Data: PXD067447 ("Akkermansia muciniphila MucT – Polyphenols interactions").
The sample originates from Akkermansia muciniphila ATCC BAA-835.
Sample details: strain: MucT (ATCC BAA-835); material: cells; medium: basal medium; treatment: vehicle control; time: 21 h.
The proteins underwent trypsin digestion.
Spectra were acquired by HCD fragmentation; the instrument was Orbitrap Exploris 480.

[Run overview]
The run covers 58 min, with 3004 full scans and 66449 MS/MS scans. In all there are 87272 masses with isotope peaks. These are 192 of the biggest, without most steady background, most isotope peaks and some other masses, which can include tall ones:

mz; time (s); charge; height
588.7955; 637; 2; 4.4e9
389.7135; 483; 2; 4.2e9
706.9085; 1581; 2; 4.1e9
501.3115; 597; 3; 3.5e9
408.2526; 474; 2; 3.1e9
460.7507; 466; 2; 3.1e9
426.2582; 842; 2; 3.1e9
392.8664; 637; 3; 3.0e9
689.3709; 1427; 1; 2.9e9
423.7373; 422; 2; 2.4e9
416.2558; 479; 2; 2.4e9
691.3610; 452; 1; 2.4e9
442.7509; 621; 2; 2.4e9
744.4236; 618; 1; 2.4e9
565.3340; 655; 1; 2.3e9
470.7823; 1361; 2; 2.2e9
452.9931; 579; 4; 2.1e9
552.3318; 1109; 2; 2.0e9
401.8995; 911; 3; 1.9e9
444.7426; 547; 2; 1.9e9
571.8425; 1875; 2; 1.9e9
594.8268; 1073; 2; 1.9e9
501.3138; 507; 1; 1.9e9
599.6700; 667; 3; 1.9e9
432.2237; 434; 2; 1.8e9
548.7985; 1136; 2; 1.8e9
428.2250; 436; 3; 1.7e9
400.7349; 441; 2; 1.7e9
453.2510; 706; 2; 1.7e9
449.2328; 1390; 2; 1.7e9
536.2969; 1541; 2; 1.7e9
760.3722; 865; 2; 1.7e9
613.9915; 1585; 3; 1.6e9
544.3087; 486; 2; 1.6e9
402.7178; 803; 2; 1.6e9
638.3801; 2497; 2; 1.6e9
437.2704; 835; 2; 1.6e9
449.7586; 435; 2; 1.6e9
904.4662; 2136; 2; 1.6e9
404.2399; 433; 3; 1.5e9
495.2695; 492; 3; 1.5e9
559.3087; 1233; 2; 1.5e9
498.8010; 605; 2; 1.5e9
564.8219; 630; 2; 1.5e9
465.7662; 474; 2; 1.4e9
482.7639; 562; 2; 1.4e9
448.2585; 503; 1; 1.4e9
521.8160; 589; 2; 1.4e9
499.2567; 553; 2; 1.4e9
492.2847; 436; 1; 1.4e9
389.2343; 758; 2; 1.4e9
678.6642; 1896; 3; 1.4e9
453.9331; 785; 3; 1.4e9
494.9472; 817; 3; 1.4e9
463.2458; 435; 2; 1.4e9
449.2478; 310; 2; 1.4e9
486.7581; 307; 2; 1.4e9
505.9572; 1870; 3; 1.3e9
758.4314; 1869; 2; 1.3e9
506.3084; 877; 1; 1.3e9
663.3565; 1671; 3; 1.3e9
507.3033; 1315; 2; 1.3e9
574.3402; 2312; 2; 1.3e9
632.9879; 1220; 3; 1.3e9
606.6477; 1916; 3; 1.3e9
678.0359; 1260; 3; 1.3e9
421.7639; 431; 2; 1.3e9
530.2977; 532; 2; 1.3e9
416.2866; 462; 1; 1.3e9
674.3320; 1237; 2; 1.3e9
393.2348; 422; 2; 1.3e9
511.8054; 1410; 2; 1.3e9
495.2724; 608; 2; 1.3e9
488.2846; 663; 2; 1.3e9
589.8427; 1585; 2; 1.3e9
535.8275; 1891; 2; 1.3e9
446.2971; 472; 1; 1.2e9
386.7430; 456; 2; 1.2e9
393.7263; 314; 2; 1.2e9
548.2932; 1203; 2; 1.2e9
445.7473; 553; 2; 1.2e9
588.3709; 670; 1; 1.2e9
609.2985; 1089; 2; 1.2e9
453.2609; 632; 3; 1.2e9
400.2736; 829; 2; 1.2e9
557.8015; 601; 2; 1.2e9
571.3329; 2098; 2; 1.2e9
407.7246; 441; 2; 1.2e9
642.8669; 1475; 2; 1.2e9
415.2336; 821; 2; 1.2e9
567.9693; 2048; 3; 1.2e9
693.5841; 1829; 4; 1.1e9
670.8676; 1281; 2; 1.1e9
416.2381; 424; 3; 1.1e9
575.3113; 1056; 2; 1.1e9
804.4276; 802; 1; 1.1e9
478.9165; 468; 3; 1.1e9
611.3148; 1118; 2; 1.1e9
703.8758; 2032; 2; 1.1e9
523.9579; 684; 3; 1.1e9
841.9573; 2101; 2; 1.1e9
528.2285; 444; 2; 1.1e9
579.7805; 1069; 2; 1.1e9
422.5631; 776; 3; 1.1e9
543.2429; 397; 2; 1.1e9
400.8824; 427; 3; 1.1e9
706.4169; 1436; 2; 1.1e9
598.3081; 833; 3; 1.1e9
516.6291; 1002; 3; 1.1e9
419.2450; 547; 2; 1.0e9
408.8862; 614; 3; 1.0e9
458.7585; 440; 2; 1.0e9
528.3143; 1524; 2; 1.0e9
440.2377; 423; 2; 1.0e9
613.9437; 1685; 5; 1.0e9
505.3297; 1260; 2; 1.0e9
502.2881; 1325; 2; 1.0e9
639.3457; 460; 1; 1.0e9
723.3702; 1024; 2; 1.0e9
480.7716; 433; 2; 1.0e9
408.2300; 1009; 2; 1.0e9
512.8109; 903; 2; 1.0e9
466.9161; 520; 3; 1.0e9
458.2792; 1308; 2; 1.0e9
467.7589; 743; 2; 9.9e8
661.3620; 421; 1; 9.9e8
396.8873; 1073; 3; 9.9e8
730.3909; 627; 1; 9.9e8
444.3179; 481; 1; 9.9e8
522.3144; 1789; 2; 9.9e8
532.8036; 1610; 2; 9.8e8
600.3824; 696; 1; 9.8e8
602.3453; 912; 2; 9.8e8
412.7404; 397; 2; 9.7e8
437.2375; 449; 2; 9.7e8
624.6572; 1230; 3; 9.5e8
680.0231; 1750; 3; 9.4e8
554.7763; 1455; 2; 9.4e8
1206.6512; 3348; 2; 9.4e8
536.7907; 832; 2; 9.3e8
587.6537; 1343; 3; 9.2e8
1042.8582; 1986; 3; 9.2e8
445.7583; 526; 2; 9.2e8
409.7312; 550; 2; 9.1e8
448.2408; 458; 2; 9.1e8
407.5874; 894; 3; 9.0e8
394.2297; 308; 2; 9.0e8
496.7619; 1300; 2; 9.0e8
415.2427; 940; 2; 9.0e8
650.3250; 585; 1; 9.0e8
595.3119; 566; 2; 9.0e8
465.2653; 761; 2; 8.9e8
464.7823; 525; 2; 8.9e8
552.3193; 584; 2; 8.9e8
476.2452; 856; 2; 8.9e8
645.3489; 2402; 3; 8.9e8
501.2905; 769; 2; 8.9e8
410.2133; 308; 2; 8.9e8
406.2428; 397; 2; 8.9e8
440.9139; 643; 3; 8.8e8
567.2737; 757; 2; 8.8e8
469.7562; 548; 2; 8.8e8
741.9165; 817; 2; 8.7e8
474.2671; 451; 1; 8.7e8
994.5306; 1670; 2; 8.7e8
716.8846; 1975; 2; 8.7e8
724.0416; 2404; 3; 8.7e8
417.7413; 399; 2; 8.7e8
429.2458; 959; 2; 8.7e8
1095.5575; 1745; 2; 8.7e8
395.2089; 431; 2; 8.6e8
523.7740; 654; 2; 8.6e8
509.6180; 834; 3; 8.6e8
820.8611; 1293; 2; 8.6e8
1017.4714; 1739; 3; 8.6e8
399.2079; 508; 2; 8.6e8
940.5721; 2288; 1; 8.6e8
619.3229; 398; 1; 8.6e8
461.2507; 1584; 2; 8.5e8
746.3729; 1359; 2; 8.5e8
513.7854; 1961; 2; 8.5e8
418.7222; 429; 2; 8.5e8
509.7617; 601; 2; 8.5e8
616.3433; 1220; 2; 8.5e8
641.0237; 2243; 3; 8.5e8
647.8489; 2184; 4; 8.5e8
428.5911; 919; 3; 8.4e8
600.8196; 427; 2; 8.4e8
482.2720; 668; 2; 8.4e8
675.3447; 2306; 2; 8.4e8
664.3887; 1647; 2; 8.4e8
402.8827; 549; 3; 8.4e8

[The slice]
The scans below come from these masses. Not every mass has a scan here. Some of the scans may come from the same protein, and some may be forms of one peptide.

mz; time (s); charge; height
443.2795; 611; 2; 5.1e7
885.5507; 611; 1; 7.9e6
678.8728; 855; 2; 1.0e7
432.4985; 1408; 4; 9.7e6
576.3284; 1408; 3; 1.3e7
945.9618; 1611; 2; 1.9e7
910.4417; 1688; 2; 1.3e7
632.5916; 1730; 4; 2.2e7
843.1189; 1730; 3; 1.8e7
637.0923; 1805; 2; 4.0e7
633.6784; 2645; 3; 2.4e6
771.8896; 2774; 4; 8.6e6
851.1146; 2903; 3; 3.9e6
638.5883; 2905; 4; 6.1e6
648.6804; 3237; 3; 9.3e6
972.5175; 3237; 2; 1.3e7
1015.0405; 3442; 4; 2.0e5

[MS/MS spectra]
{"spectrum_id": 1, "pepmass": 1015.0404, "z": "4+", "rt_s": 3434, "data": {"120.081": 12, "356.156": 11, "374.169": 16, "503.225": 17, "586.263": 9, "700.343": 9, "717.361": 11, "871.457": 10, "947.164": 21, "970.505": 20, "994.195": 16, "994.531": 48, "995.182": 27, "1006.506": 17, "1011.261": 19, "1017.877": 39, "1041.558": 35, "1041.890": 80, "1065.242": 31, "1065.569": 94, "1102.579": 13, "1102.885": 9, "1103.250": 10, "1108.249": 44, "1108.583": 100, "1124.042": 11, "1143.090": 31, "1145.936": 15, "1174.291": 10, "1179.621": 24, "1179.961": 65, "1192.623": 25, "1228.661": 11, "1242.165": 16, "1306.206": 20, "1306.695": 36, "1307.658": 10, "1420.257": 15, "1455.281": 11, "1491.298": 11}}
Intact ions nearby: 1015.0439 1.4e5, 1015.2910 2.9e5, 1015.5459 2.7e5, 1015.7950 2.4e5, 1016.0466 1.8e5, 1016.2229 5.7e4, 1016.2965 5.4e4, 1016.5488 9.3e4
Peak annotations: none made
Match: none found

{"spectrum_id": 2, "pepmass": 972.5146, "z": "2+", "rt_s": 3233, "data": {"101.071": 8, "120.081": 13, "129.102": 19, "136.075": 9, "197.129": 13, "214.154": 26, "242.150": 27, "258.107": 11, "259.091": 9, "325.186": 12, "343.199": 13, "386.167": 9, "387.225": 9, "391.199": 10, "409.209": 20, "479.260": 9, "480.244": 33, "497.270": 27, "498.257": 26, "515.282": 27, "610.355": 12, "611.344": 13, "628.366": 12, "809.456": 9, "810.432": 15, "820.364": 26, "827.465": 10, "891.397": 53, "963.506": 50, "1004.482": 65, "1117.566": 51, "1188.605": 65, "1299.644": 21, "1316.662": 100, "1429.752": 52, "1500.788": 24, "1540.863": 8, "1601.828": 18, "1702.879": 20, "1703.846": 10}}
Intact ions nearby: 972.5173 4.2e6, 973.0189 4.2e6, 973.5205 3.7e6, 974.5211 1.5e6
Peak annotations: 820.36 is y6+; 891.40 is y7+; 1004.48 is y8+; 1117.57 is y9+; 1188.61 is y10+; 1316.66 is y11+; 1429.75 is y12+; 1500.79 is y13+; 1601.83 is y14+; 1702.88 is y15+; 242.15 is b2+; 343.20 is b3+; 515.28 is b5+; 628.37 is b6+; 827.47 is b8+; 1540.86 is b14+; 258.11 is y2-H2O+; 259.09 is y2-NH3+; 386.17 is y3-H2O+; 1299.64 is y11-NH3+; 325.19 is b3-H2O+; 497.27 is b5-H2O+; 498.26 is b5-NH3+; 610.36 is b6-H2O+; 611.34 is b6-NH3+; 809.46 is b8-H2O+; 810.43 is b8-NH3+; 101.07 is a1+; 214.15 is a2+; 963.51 is p-H2O++; 387.23 is internal LTTA
Match: QLTTAIQAIIARMEQQE (99%)
Protein: protein-tyrosine-phosphatase (Amuc_1697, B2UM71)

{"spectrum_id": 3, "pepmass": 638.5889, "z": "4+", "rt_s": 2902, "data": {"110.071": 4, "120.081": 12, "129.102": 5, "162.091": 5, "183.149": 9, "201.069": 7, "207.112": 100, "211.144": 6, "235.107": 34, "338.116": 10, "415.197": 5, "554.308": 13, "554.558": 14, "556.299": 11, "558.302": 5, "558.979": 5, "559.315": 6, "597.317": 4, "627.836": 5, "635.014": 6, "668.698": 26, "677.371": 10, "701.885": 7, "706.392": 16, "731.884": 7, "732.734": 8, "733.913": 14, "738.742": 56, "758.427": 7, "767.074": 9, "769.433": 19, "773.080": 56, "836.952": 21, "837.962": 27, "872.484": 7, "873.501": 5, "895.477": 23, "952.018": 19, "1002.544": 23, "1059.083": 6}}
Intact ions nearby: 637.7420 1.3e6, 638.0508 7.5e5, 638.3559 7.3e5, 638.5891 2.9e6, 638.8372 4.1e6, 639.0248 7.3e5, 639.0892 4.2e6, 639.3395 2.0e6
Peak annotations: 556.30 is y4+; 627.84 is y10++; 677.37 is y11++; 733.91 is y12++; 769.43 is y13++; 837.96 is y14++; 558.98 is y14+++; 895.48 is y15++; 597.32 is y15+++; 952.02 is y16++; 635.01 is y16+++; 1002.54 is y17++; 668.70 is y17+++; 1059.08 is y18++; 706.39 is y18+++; 738.74 is y19+++; 554.31 is y19++++; 773.08 is y20+++; 235.11 is b2+; 338.12 is b3+; 207.11 is a2+; 183.15 is internal PL-CO; 201.07 is internal CP; 211.14 is internal PL; 110.07 is immonium H; 120.08 is immonium F; 554.56 is y19++++ iso1; 559.32 is y14+++ iso1
Match: SFCPLTLDHALVNSIIRDFHPR (99%)
Protein: von Willebrand factor type A (Amuc_1778, B2UMP0)

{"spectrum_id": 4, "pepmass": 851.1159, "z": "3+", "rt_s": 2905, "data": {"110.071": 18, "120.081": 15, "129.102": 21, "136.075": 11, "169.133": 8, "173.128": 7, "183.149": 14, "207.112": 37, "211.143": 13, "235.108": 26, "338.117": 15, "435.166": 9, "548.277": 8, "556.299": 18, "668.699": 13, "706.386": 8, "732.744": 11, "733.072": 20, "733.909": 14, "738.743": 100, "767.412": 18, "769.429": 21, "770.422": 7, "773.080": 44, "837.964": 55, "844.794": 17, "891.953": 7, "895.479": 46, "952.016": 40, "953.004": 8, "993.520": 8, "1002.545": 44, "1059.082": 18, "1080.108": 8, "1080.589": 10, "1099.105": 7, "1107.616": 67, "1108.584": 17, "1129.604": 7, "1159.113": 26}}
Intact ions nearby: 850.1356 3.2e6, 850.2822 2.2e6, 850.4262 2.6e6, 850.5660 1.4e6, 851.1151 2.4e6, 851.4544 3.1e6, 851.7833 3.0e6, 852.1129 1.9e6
Same neutral mass as scan 3, in a different charge state and at about the same time. The peaks in common include scan 3's y13++, y14++, y15++, y16++, y17++, y18++, y19+++ and y20+++.
Peak annotations: 556.30 is y4+; 733.91 is y12++; 769.43 is y13++; 837.96 is y14++; 895.48 is y15++; 952.02 is y16++; 1002.55 is y17++; 1059.08 is y18++; 1107.62 is y19++; 738.74 is y19+++; 1159.11 is y20++; 773.08 is y20+++; 235.11 is b2+; 338.12 is b3+; 435.17 is b4+; 1099.11 is y19-NH3++; 207.11 is a2+; 183.15 is internal PL-CO; 211.14 is internal PL; 110.07 is immonium H; 120.08 is immonium F
Match: SFCPLTLDHALVNSIIRDFHPR (90%)
Protein: von Willebrand factor type A (Amuc_1778, B2UMP0)

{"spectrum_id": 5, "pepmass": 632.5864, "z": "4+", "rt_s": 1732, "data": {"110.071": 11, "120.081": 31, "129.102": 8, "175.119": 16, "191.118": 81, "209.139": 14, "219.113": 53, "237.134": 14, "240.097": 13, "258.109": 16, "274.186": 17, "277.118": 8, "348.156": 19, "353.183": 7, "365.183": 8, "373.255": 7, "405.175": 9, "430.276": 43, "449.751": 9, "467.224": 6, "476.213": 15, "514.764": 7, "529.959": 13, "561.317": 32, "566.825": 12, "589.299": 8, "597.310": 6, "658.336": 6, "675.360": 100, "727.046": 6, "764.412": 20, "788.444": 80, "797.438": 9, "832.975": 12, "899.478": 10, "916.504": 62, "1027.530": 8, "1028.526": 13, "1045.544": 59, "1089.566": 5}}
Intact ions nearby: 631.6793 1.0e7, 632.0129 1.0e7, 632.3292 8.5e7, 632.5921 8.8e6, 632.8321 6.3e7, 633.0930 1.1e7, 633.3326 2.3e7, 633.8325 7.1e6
Peak annotations: 566.83 is y11++; 529.96 is y15+++; 1089.57 is y20++; 764.41 is y21+++; 797.44 is y22+++; 237.13 is b2+; 1027.53 is b9+; 129.10 is y1-H2O+; 561.32 is b5-H2O+; 209.14 is a2+; 110.07 is immonium H; 120.08 is immonium F
Match: HVITQFVDSRPDDRIGIVGFAGK (90%)
Protein: von Willebrand factor type A (Amuc_1778, B2UMP0)

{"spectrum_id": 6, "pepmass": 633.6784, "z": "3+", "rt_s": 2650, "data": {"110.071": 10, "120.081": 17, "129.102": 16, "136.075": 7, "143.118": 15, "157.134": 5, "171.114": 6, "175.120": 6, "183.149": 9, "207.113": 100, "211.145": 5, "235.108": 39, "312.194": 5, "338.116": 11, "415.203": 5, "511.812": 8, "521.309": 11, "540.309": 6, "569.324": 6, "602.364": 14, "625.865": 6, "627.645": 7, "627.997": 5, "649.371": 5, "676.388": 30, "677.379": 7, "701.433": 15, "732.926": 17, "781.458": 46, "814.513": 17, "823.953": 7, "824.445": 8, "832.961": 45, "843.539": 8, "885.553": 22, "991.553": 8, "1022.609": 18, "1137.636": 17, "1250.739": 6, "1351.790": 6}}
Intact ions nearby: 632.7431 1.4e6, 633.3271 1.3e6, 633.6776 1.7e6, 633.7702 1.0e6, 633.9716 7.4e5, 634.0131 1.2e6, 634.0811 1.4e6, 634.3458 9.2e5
Against scan 4, the neutral mass is about 652.31 Da lighter. Recurring here: that scan's b2+ and b3+. Shifted by that mass, divided by the ion's charge: scan 4's y14++ to 511.81 (y9++ here), y15++ to 569.32 (y10++ here), y16++ to 625.87 (y11++ here), y17++ to 676.39 (y12++ here), y18++ to 732.93 (y13++ here).
Peak annotations: 175.12 is y1+; 602.36 is y5+; 701.43 is y6+; 814.51 is y7+; 885.55 is y8+; 1022.61 is y9+; 511.81 is y9++; 1137.64 is y10+; 569.32 is y10++; 1250.74 is y11+; 625.87 is y11++; 1351.79 is y12+; 676.39 is y12++; 732.93 is y13++; 781.46 is y14++; 521.31 is y14+++; 832.96 is y15++; 235.11 is b2+; 338.12 is b3+; 823.95 is y15-H2O++; 824.45 is y15-NH3++; 207.11 is a2+; 628.00 is p-NH3+++; 183.15 is internal PL-CO; 211.15 is internal PL; 312.19 is internal PLT; 415.20 is internal CPLT; 110.07 is immonium H; 120.08 is immonium F
Match: SFCPLTLDHALVNSIIR (99%)
Protein: von Willebrand factor type A (Amuc_1778, B2UMP0)

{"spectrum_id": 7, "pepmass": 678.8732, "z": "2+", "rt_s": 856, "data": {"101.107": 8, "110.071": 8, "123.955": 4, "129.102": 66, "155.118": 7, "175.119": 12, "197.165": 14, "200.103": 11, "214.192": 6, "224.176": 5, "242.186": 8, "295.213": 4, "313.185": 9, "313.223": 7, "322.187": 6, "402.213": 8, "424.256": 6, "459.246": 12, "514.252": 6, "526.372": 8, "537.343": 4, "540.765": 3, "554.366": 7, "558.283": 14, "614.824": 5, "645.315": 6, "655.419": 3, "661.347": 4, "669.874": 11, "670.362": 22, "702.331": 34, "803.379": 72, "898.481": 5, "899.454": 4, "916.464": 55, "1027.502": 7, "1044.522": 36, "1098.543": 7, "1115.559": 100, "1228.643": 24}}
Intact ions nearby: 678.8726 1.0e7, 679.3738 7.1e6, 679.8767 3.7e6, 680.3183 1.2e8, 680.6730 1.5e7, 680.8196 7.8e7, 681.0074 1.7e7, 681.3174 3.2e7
Peak annotations: 175.12 is y1+; 322.19 is y2+; 459.25 is y3+; 645.32 is y5+; 702.33 is y6+; 803.38 is y7+; 916.46 is y8+; 1044.52 is y9+; 1115.56 is y10+; 558.28 is y10++; 1228.64 is y11+; 614.82 is y11++; 242.19 is b2+; 313.22 is b3+; 554.37 is b5+; 655.42 is b6+; 1027.50 is y9-NH3+; 514.25 is y9-NH3++; 224.18 is b2-H2O+; 295.21 is b3-H2O+; 424.26 is b4-NH3+; 537.34 is b5-NH3+; 101.11 is a1+; 214.19 is a2+; 526.37 is a5+; 669.87 is p-H2O++; 670.36 is p-NH3++; 200.10 is internal AQ; 313.19 is internal IAQ; 110.07 is immonium H
Match: KIAQLTGGEHFR (50%) / KIAQITGGEHFR (50%)
I/L variants: identical fragment masses.
Protein: von Willebrand factor type A (Amuc_1778, B2UMP0)

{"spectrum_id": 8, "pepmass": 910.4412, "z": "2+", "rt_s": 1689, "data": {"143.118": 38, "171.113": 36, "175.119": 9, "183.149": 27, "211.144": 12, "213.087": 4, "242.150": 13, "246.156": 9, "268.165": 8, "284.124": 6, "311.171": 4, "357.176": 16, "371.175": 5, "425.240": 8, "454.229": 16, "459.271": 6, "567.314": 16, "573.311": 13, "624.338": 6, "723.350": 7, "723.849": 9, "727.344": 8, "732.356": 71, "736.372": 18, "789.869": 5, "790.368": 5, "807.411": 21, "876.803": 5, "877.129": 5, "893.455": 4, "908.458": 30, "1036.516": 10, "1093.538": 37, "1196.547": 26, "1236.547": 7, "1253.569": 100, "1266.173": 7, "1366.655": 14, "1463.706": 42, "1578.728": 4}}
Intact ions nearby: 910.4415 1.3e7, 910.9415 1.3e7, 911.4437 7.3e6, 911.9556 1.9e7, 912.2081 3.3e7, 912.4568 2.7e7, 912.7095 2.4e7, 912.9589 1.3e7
Peak annotations: 175.12 is y1+; 246.16 is y2+; 459.27 is y4+; 573.31 is y5+; 736.37 is y6+; 807.41 is y7+; 908.46 is y8+; 1036.52 is y9+; 1093.54 is y10+; 1196.55 is y11+; 1253.57 is y12+; 1366.66 is y13+; 1463.71 is y14+; 732.36 is y14++; 1578.73 is y15+; 789.87 is y15++; 171.11 is b2+; 242.15 is b3+; 357.18 is b4+; 454.23 is b5+; 567.31 is b6+; 624.34 is b7+; 727.34 is b8+; 1236.55 is y12-NH3+; 723.35 is y14-H2O++; 723.85 is y14-NH3++; 143.12 is a2+; 183.15 is internal PI-CO; 211.14 is internal PI; 213.09 is internal DP; 268.17 is internal PIG; 284.12 is internal ADP; 371.18 is internal PIGC; 790.37 is y15++ iso1
Match: GIADPIGCGQTAYNNVAR (99%)
Protein: protein-tyrosine-phosphatase (Amuc_1697, B2UM71)

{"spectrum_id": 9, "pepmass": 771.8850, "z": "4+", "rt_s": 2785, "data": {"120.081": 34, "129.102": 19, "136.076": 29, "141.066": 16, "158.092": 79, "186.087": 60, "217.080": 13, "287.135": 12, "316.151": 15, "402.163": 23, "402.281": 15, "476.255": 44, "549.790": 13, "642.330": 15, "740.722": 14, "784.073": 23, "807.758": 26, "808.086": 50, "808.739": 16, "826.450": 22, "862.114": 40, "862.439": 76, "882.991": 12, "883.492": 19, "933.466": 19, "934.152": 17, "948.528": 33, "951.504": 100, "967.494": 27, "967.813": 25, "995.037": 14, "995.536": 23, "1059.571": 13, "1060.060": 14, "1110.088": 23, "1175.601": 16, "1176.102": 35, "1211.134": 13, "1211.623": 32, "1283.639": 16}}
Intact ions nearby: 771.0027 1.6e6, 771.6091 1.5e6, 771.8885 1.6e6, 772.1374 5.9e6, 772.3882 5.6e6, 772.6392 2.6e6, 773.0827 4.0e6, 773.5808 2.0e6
Peak annotations: 402.28 is y3+; 951.50 is y8+; 476.26 is y8++; 549.79 is y9++; 1283.64 is y11+; 642.33 is y11++; 826.45 is y15++; 882.99 is y16++; 995.04 is y18++; 1059.57 is y19++; 1110.09 is y20++; 1175.60 is y21++; 784.07 is y21+++; 1211.13 is y22++; 807.76 is y22+++; 862.11 is y23+++; 933.47 is y25+++; 186.09 is b2+; 287.14 is b3+; 402.16 is b4+; 158.09 is a2+; 217.08 is internal TD; 316.15 is internal TDV; 120.08 is immonium F; 136.08 is immonium Y; 808.09 is y22+++ iso1; 883.49 is y16++ iso1; 995.54 is y18++ iso1; 1176.10 is y21++ iso1
Match: NATDVYAMTESHLAALLANFPEHADKVR (99%)
Protein: protein-tyrosine-phosphatase (Amuc_1697, B2UM71)

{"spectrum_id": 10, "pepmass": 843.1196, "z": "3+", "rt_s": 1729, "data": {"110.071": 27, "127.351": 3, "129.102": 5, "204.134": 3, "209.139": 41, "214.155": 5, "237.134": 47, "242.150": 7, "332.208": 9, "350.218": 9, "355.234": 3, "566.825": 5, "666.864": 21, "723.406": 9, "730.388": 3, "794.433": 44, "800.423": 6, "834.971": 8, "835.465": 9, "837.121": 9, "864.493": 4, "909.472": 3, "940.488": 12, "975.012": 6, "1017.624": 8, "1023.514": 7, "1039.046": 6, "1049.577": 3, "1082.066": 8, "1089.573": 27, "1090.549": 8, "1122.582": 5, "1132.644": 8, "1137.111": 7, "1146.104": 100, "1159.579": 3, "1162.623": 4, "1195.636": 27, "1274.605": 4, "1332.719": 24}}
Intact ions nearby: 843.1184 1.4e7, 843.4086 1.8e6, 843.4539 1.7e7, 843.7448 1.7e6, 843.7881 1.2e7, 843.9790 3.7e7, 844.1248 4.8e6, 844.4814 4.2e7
Same neutral mass as scan 5, at another charge and at about the same time. Shared peaks include scan 5's b2+, y11++ and y20++.
Peak annotations: 204.13 is y2+; 1017.62 is y10+; 1132.64 is y11+; 566.83 is y11++; 794.43 is y15++; 975.01 is y18++; 1039.05 is y19++; 1089.57 is y20++; 1146.10 is y21++; 1195.64 is y22++; 237.13 is b2+; 350.22 is b3+; 940.49 is b8+; 1162.62 is b21++; 129.10 is y1-H2O+; 1137.11 is y21-H2O++; 332.21 is b3-H2O+; 209.14 is a2+; 837.12 is p-H2O+++; 110.07 is immonium H
Match: HVITQFVDSRPDDRIGIVGFAGK (90%)
Protein: von Willebrand factor type A (Amuc_1778, B2UMP0)
Likely interfering peptide: QILPIVNGHAMQPLR, charge 2, m/z 843.98; its peaks: 242.15 is b2+; 355.23 is b3+; 909.47 is y8+; 1023.51 is y9+; 1122.58 is y10+; 1332.72 is y12+

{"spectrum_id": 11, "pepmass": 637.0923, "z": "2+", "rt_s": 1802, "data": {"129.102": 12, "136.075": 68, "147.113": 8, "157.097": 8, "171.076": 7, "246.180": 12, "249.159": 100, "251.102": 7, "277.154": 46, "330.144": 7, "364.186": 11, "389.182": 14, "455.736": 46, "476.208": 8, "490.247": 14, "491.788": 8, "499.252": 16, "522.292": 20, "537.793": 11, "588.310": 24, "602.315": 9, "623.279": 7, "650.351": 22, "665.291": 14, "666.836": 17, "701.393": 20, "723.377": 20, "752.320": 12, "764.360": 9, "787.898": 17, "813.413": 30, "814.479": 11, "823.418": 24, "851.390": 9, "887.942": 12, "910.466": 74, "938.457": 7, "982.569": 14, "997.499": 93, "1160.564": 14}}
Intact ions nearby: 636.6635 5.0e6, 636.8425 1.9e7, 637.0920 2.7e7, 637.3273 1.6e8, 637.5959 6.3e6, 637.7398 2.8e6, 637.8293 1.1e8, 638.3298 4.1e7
Peak annotations: none made
Match: none found
A peptide near this m/z would explain some peaks: LYSPYQFEVK, charge 2, m/z 637.32; its peaks: 147.11 is y1+; 246.18 is y2+; 277.15 is b2+; 364.19 is b3+; 522.29 is y4+; 650.35 is y5+; 813.41 is y6+; 910.47 is y7+; 997.50 is y8+; 1160.56 is y9+

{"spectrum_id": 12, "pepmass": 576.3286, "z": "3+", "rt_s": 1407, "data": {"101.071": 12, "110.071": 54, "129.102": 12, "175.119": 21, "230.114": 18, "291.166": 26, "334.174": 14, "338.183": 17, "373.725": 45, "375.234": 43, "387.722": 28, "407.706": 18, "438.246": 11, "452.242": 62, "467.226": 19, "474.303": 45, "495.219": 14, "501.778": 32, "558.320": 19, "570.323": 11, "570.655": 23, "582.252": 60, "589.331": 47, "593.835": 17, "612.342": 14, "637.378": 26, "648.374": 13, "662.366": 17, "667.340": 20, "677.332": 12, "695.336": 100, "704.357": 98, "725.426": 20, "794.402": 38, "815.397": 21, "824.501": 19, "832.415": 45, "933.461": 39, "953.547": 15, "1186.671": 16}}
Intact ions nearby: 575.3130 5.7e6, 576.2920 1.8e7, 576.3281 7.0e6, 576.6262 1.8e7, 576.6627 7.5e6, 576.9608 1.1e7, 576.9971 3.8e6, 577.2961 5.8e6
Peak annotations: 291.17 is y3+; 612.34 is y6+; 725.43 is y7+; 824.50 is y8+; 953.55 is y9+; 637.38 is b6+; 387.72 is b7++; 452.24 is b8++; 501.78 is b9++; 558.32 is b10++; 1186.67 is b11+; 593.84 is b11++; 662.37 is b12++; 129.10 is y1-H2O+; 570.32 is p-H2O+++; 570.66 is p-NH3+++; 110.07 is immonium H
Match: VRLPNGHEVLAHISGK (99%)
Protein: Translation initiation factor IF-1 (infA, B2URH3)
Likely interfering peptide: SLHEDIVTQDDVSIR, charge 3, m/z 576.29; its peaks: 175.12 is y1+; 338.18 is b3+; 375.23 is y3+; 467.23 is b4+; 474.30 is y4+; 582.25 is b5+; 589.33 is y5+; 695.34 is b6+; 704.36 is y6+; 794.40 is b7+; 832.42 is y7+; 933.46 is y8+

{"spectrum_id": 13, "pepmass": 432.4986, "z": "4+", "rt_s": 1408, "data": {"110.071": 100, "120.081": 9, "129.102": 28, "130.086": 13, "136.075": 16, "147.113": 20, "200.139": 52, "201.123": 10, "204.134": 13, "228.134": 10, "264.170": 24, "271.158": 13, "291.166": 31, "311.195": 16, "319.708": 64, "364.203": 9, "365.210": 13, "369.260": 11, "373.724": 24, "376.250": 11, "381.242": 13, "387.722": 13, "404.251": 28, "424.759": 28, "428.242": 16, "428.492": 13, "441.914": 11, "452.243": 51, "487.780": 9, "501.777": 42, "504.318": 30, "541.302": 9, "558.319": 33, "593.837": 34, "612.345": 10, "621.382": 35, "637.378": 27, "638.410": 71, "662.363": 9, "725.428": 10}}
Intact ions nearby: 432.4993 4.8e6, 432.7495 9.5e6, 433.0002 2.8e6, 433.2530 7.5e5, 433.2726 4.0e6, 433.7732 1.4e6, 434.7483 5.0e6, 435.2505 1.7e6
The same neutral mass as scan 12, in a different charge state and at about the same time. Shared peaks include that scan's b8++, b9++, b10++, b11++, b12++, y3+, y6+ and y7+.
Peak annotations: 147.11 is y1+; 204.13 is y2+; 291.17 is y3+; 404.25 is y4+; 271.16 is y5++; 612.35 is y6+; 725.43 is y7+; 364.20 is y10+++; 369.26 is b3+; 637.38 is b6+; 387.72 is b7++; 452.24 is b8++; 501.78 is b9++; 558.32 is b10++; 593.84 is b11++; 662.36 is b12++; 441.91 is b12+++; 129.10 is y1-H2O+; 130.09 is y1-NH3+; 120.08 is b2-NH3++; 428.24 is p-NH3++++; 201.12 is internal IS; 110.07 is immonium H; 428.49 is p-NH3++++ iso1
Match: VRLPNGHEVLAHISGK (99%)
Protein: Translation initiation factor IF-1 (infA, B2URH3)

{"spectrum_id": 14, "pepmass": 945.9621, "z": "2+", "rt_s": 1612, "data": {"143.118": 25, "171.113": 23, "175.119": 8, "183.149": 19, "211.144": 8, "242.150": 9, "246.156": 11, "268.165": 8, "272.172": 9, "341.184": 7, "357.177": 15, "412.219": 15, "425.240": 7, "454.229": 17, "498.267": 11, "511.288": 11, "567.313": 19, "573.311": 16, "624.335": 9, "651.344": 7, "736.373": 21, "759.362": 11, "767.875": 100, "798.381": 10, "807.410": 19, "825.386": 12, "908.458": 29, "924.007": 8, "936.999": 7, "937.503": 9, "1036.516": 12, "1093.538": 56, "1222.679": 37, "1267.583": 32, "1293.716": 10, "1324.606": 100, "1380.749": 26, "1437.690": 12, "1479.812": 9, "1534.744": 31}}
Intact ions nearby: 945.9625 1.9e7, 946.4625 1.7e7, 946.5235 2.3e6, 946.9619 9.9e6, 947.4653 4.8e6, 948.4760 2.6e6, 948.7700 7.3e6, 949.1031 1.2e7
Relative to scan 8, the neutral mass is about 71.04 Da heavier. Recurring here: that scan's y1+, y2+, y5+, y6+, y7+, y8+, y9+ and y10+. Moved by the same mass: scan 8's b8+ to 798.38, y11+ to 1267.58, y12+ to 1324.61, y13+ to 1437.69, y14+ to 1534.74.
Peak annotations: 175.12 is y1+; 246.16 is y2+; 573.31 is y5+; 736.37 is y6+; 807.41 is y7+; 908.46 is y8+; 1036.52 is y9+; 1093.54 is y10+; 1267.58 is y11+; 1324.61 is y12+; 1437.69 is y13+; 1534.74 is y14+; 767.88 is y14++; 825.39 is y15++; 171.11 is b2+; 242.15 is b3+; 357.18 is b4+; 454.23 is b5+; 567.31 is b6+; 624.34 is b7+; 798.38 is b8+; 759.36 is y14-NH3++; 143.12 is a2+; 183.15 is internal PI-CO; 211.14 is internal PI; 268.17 is internal PIG
Match: GIADPIGC[Propionamide]GQTAYNNVAR (90%)
Protein: protein-tyrosine-phosphatase (Amuc_1697, B2UM71)

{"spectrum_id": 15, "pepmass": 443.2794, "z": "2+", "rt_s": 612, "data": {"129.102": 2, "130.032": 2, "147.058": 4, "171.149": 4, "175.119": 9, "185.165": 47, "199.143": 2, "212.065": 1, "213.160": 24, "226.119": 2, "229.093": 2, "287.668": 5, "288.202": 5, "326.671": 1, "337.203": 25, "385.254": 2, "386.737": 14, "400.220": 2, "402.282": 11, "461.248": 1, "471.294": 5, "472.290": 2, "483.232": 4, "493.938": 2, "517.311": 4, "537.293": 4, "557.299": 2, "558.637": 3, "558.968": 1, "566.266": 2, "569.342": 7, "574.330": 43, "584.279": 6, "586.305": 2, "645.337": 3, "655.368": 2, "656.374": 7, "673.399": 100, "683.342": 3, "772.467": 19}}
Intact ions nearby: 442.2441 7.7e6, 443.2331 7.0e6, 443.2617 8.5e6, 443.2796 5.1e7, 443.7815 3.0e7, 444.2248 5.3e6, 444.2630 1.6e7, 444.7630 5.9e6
Peak annotations: 175.12 is y1+; 402.28 is y3+; 517.31 is y4+; 574.33 is y5+; 287.67 is y5++; 673.40 is y6+; 337.20 is y6++; 772.47 is y7+; 386.74 is y7++; 213.16 is b2+; 385.25 is y3-NH3+; 557.30 is y5-NH3+; 656.37 is y6-NH3+; 185.17 is a2+; 171.15 is internal VV-CO; 199.14 is internal VV; 400.22 is internal VGDK
Match: IVVGDKVR (99%)
Protein: Translation initiation factor IF-1 (infA, B2URH3)

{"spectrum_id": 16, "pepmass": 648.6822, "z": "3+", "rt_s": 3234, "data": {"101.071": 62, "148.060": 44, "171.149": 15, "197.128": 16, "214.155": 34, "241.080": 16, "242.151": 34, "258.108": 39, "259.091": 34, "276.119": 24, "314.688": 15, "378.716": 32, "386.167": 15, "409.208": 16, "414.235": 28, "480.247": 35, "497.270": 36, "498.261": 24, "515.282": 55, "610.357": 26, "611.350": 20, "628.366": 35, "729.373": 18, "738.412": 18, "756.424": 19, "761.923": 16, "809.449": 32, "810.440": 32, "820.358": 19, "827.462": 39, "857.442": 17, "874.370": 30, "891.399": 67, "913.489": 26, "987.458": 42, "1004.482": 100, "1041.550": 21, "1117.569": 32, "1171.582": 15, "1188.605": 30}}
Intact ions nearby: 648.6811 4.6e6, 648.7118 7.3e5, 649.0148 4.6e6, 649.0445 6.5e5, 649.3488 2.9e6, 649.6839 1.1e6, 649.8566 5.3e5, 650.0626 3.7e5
Same neutral mass as scan 2, in a different charge state and at about the same time. Shared peaks include scan 2's b5+, b6+, b8+, y6+, y7+, y8+, y9+ and y10+.
Peak annotations: 148.06 is y1+; 276.12 is y2+; 820.36 is y6+; 891.40 is y7+; 1004.48 is y8+; 1117.57 is y9+; 1188.61 is y10+; 242.15 is b2+; 515.28 is b5+; 628.37 is b6+; 756.42 is b7+; 827.46 is b8+; 258.11 is y2-H2O+; 259.09 is y2-NH3+; 386.17 is y3-H2O+; 874.37 is y7-NH3+; 987.46 is y8-NH3+; 1171.58 is y10-NH3+; 497.27 is b5-H2O+; 498.26 is b5-NH3+; 610.36 is b6-H2O+; 738.41 is b7-H2O+; 809.45 is b8-H2O+; 810.44 is b8-NH3+; 761.92 is b14-H2O++; 101.07 is a1+; 214.16 is a2+; 414.24 is internal TAIQ
Match: QLTTAIQAIIARMEQQE (99%)
Protein: protein-tyrosine-phosphatase (Amuc_1697, B2UM71)

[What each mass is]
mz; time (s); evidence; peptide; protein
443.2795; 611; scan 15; IVVGDKVR; infA
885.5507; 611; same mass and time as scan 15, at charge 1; IVVGDKVR; infA
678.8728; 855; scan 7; KIAQLTGGEHFR (I or L uncertain); von Willebrand factor type A (B2UMP0)
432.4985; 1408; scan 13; VRLPNGHEVLAHISGK; infA
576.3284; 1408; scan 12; VRLPNGHEVLAHISGK; infA
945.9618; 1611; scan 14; GIADPIGC[Propionamide]GQTAYNNVAR; protein-tyrosine-phosphatase (B2UM71)
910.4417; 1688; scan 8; GIADPIGCGQTAYNNVAR; protein-tyrosine-phosphatase (B2UM71)
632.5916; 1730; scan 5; HVITQFVDSRPDDRIGIVGFAGK; von Willebrand factor type A (B2UMP0)
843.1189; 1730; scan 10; HVITQFVDSRPDDRIGIVGFAGK; von Willebrand factor type A (B2UMP0)
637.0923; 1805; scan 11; not assigned; -
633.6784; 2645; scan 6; SFCPLTLDHALVNSIIR; von Willebrand factor type A (B2UMP0)
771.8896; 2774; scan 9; NATDVYAMTESHLAALLANFPEHADKVR; protein-tyrosine-phosphatase (B2UM71)
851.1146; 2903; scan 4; SFCPLTLDHALVNSIIRDFHPR; von Willebrand factor type A (B2UMP0)
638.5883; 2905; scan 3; SFCPLTLDHALVNSIIRDFHPR; von Willebrand factor type A (B2UMP0)
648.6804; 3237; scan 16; QLTTAIQAIIARMEQQE; protein-tyrosine-phosphatase (B2UM71)
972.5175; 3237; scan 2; QLTTAIQAIIARMEQQE; protein-tyrosine-phosphatase (B2UM71)
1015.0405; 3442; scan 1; not assigned; -

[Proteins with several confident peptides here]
- Scans 2, 8, 9, 14 and 16: 3 peptides of protein-tyrosine-phosphatase (Amuc_1697, B2UM71). These scans cover residues 80-107 and 117-151 of its 151 residues.
- Scans 3, 4, 5, 6, 7 and 10: 4 peptides of von Willebrand factor type A (Amuc_1778, B2UMP0). These scans cover residues 122-144, 147-168 and 257-268 of its 328 residues.
- Scans 12, 13 and 15: 2 peptides of Translation initiation factor IF-1 (infA, B2URH3). These scans cover residues 16-31 and 39-46 of its 64 residues.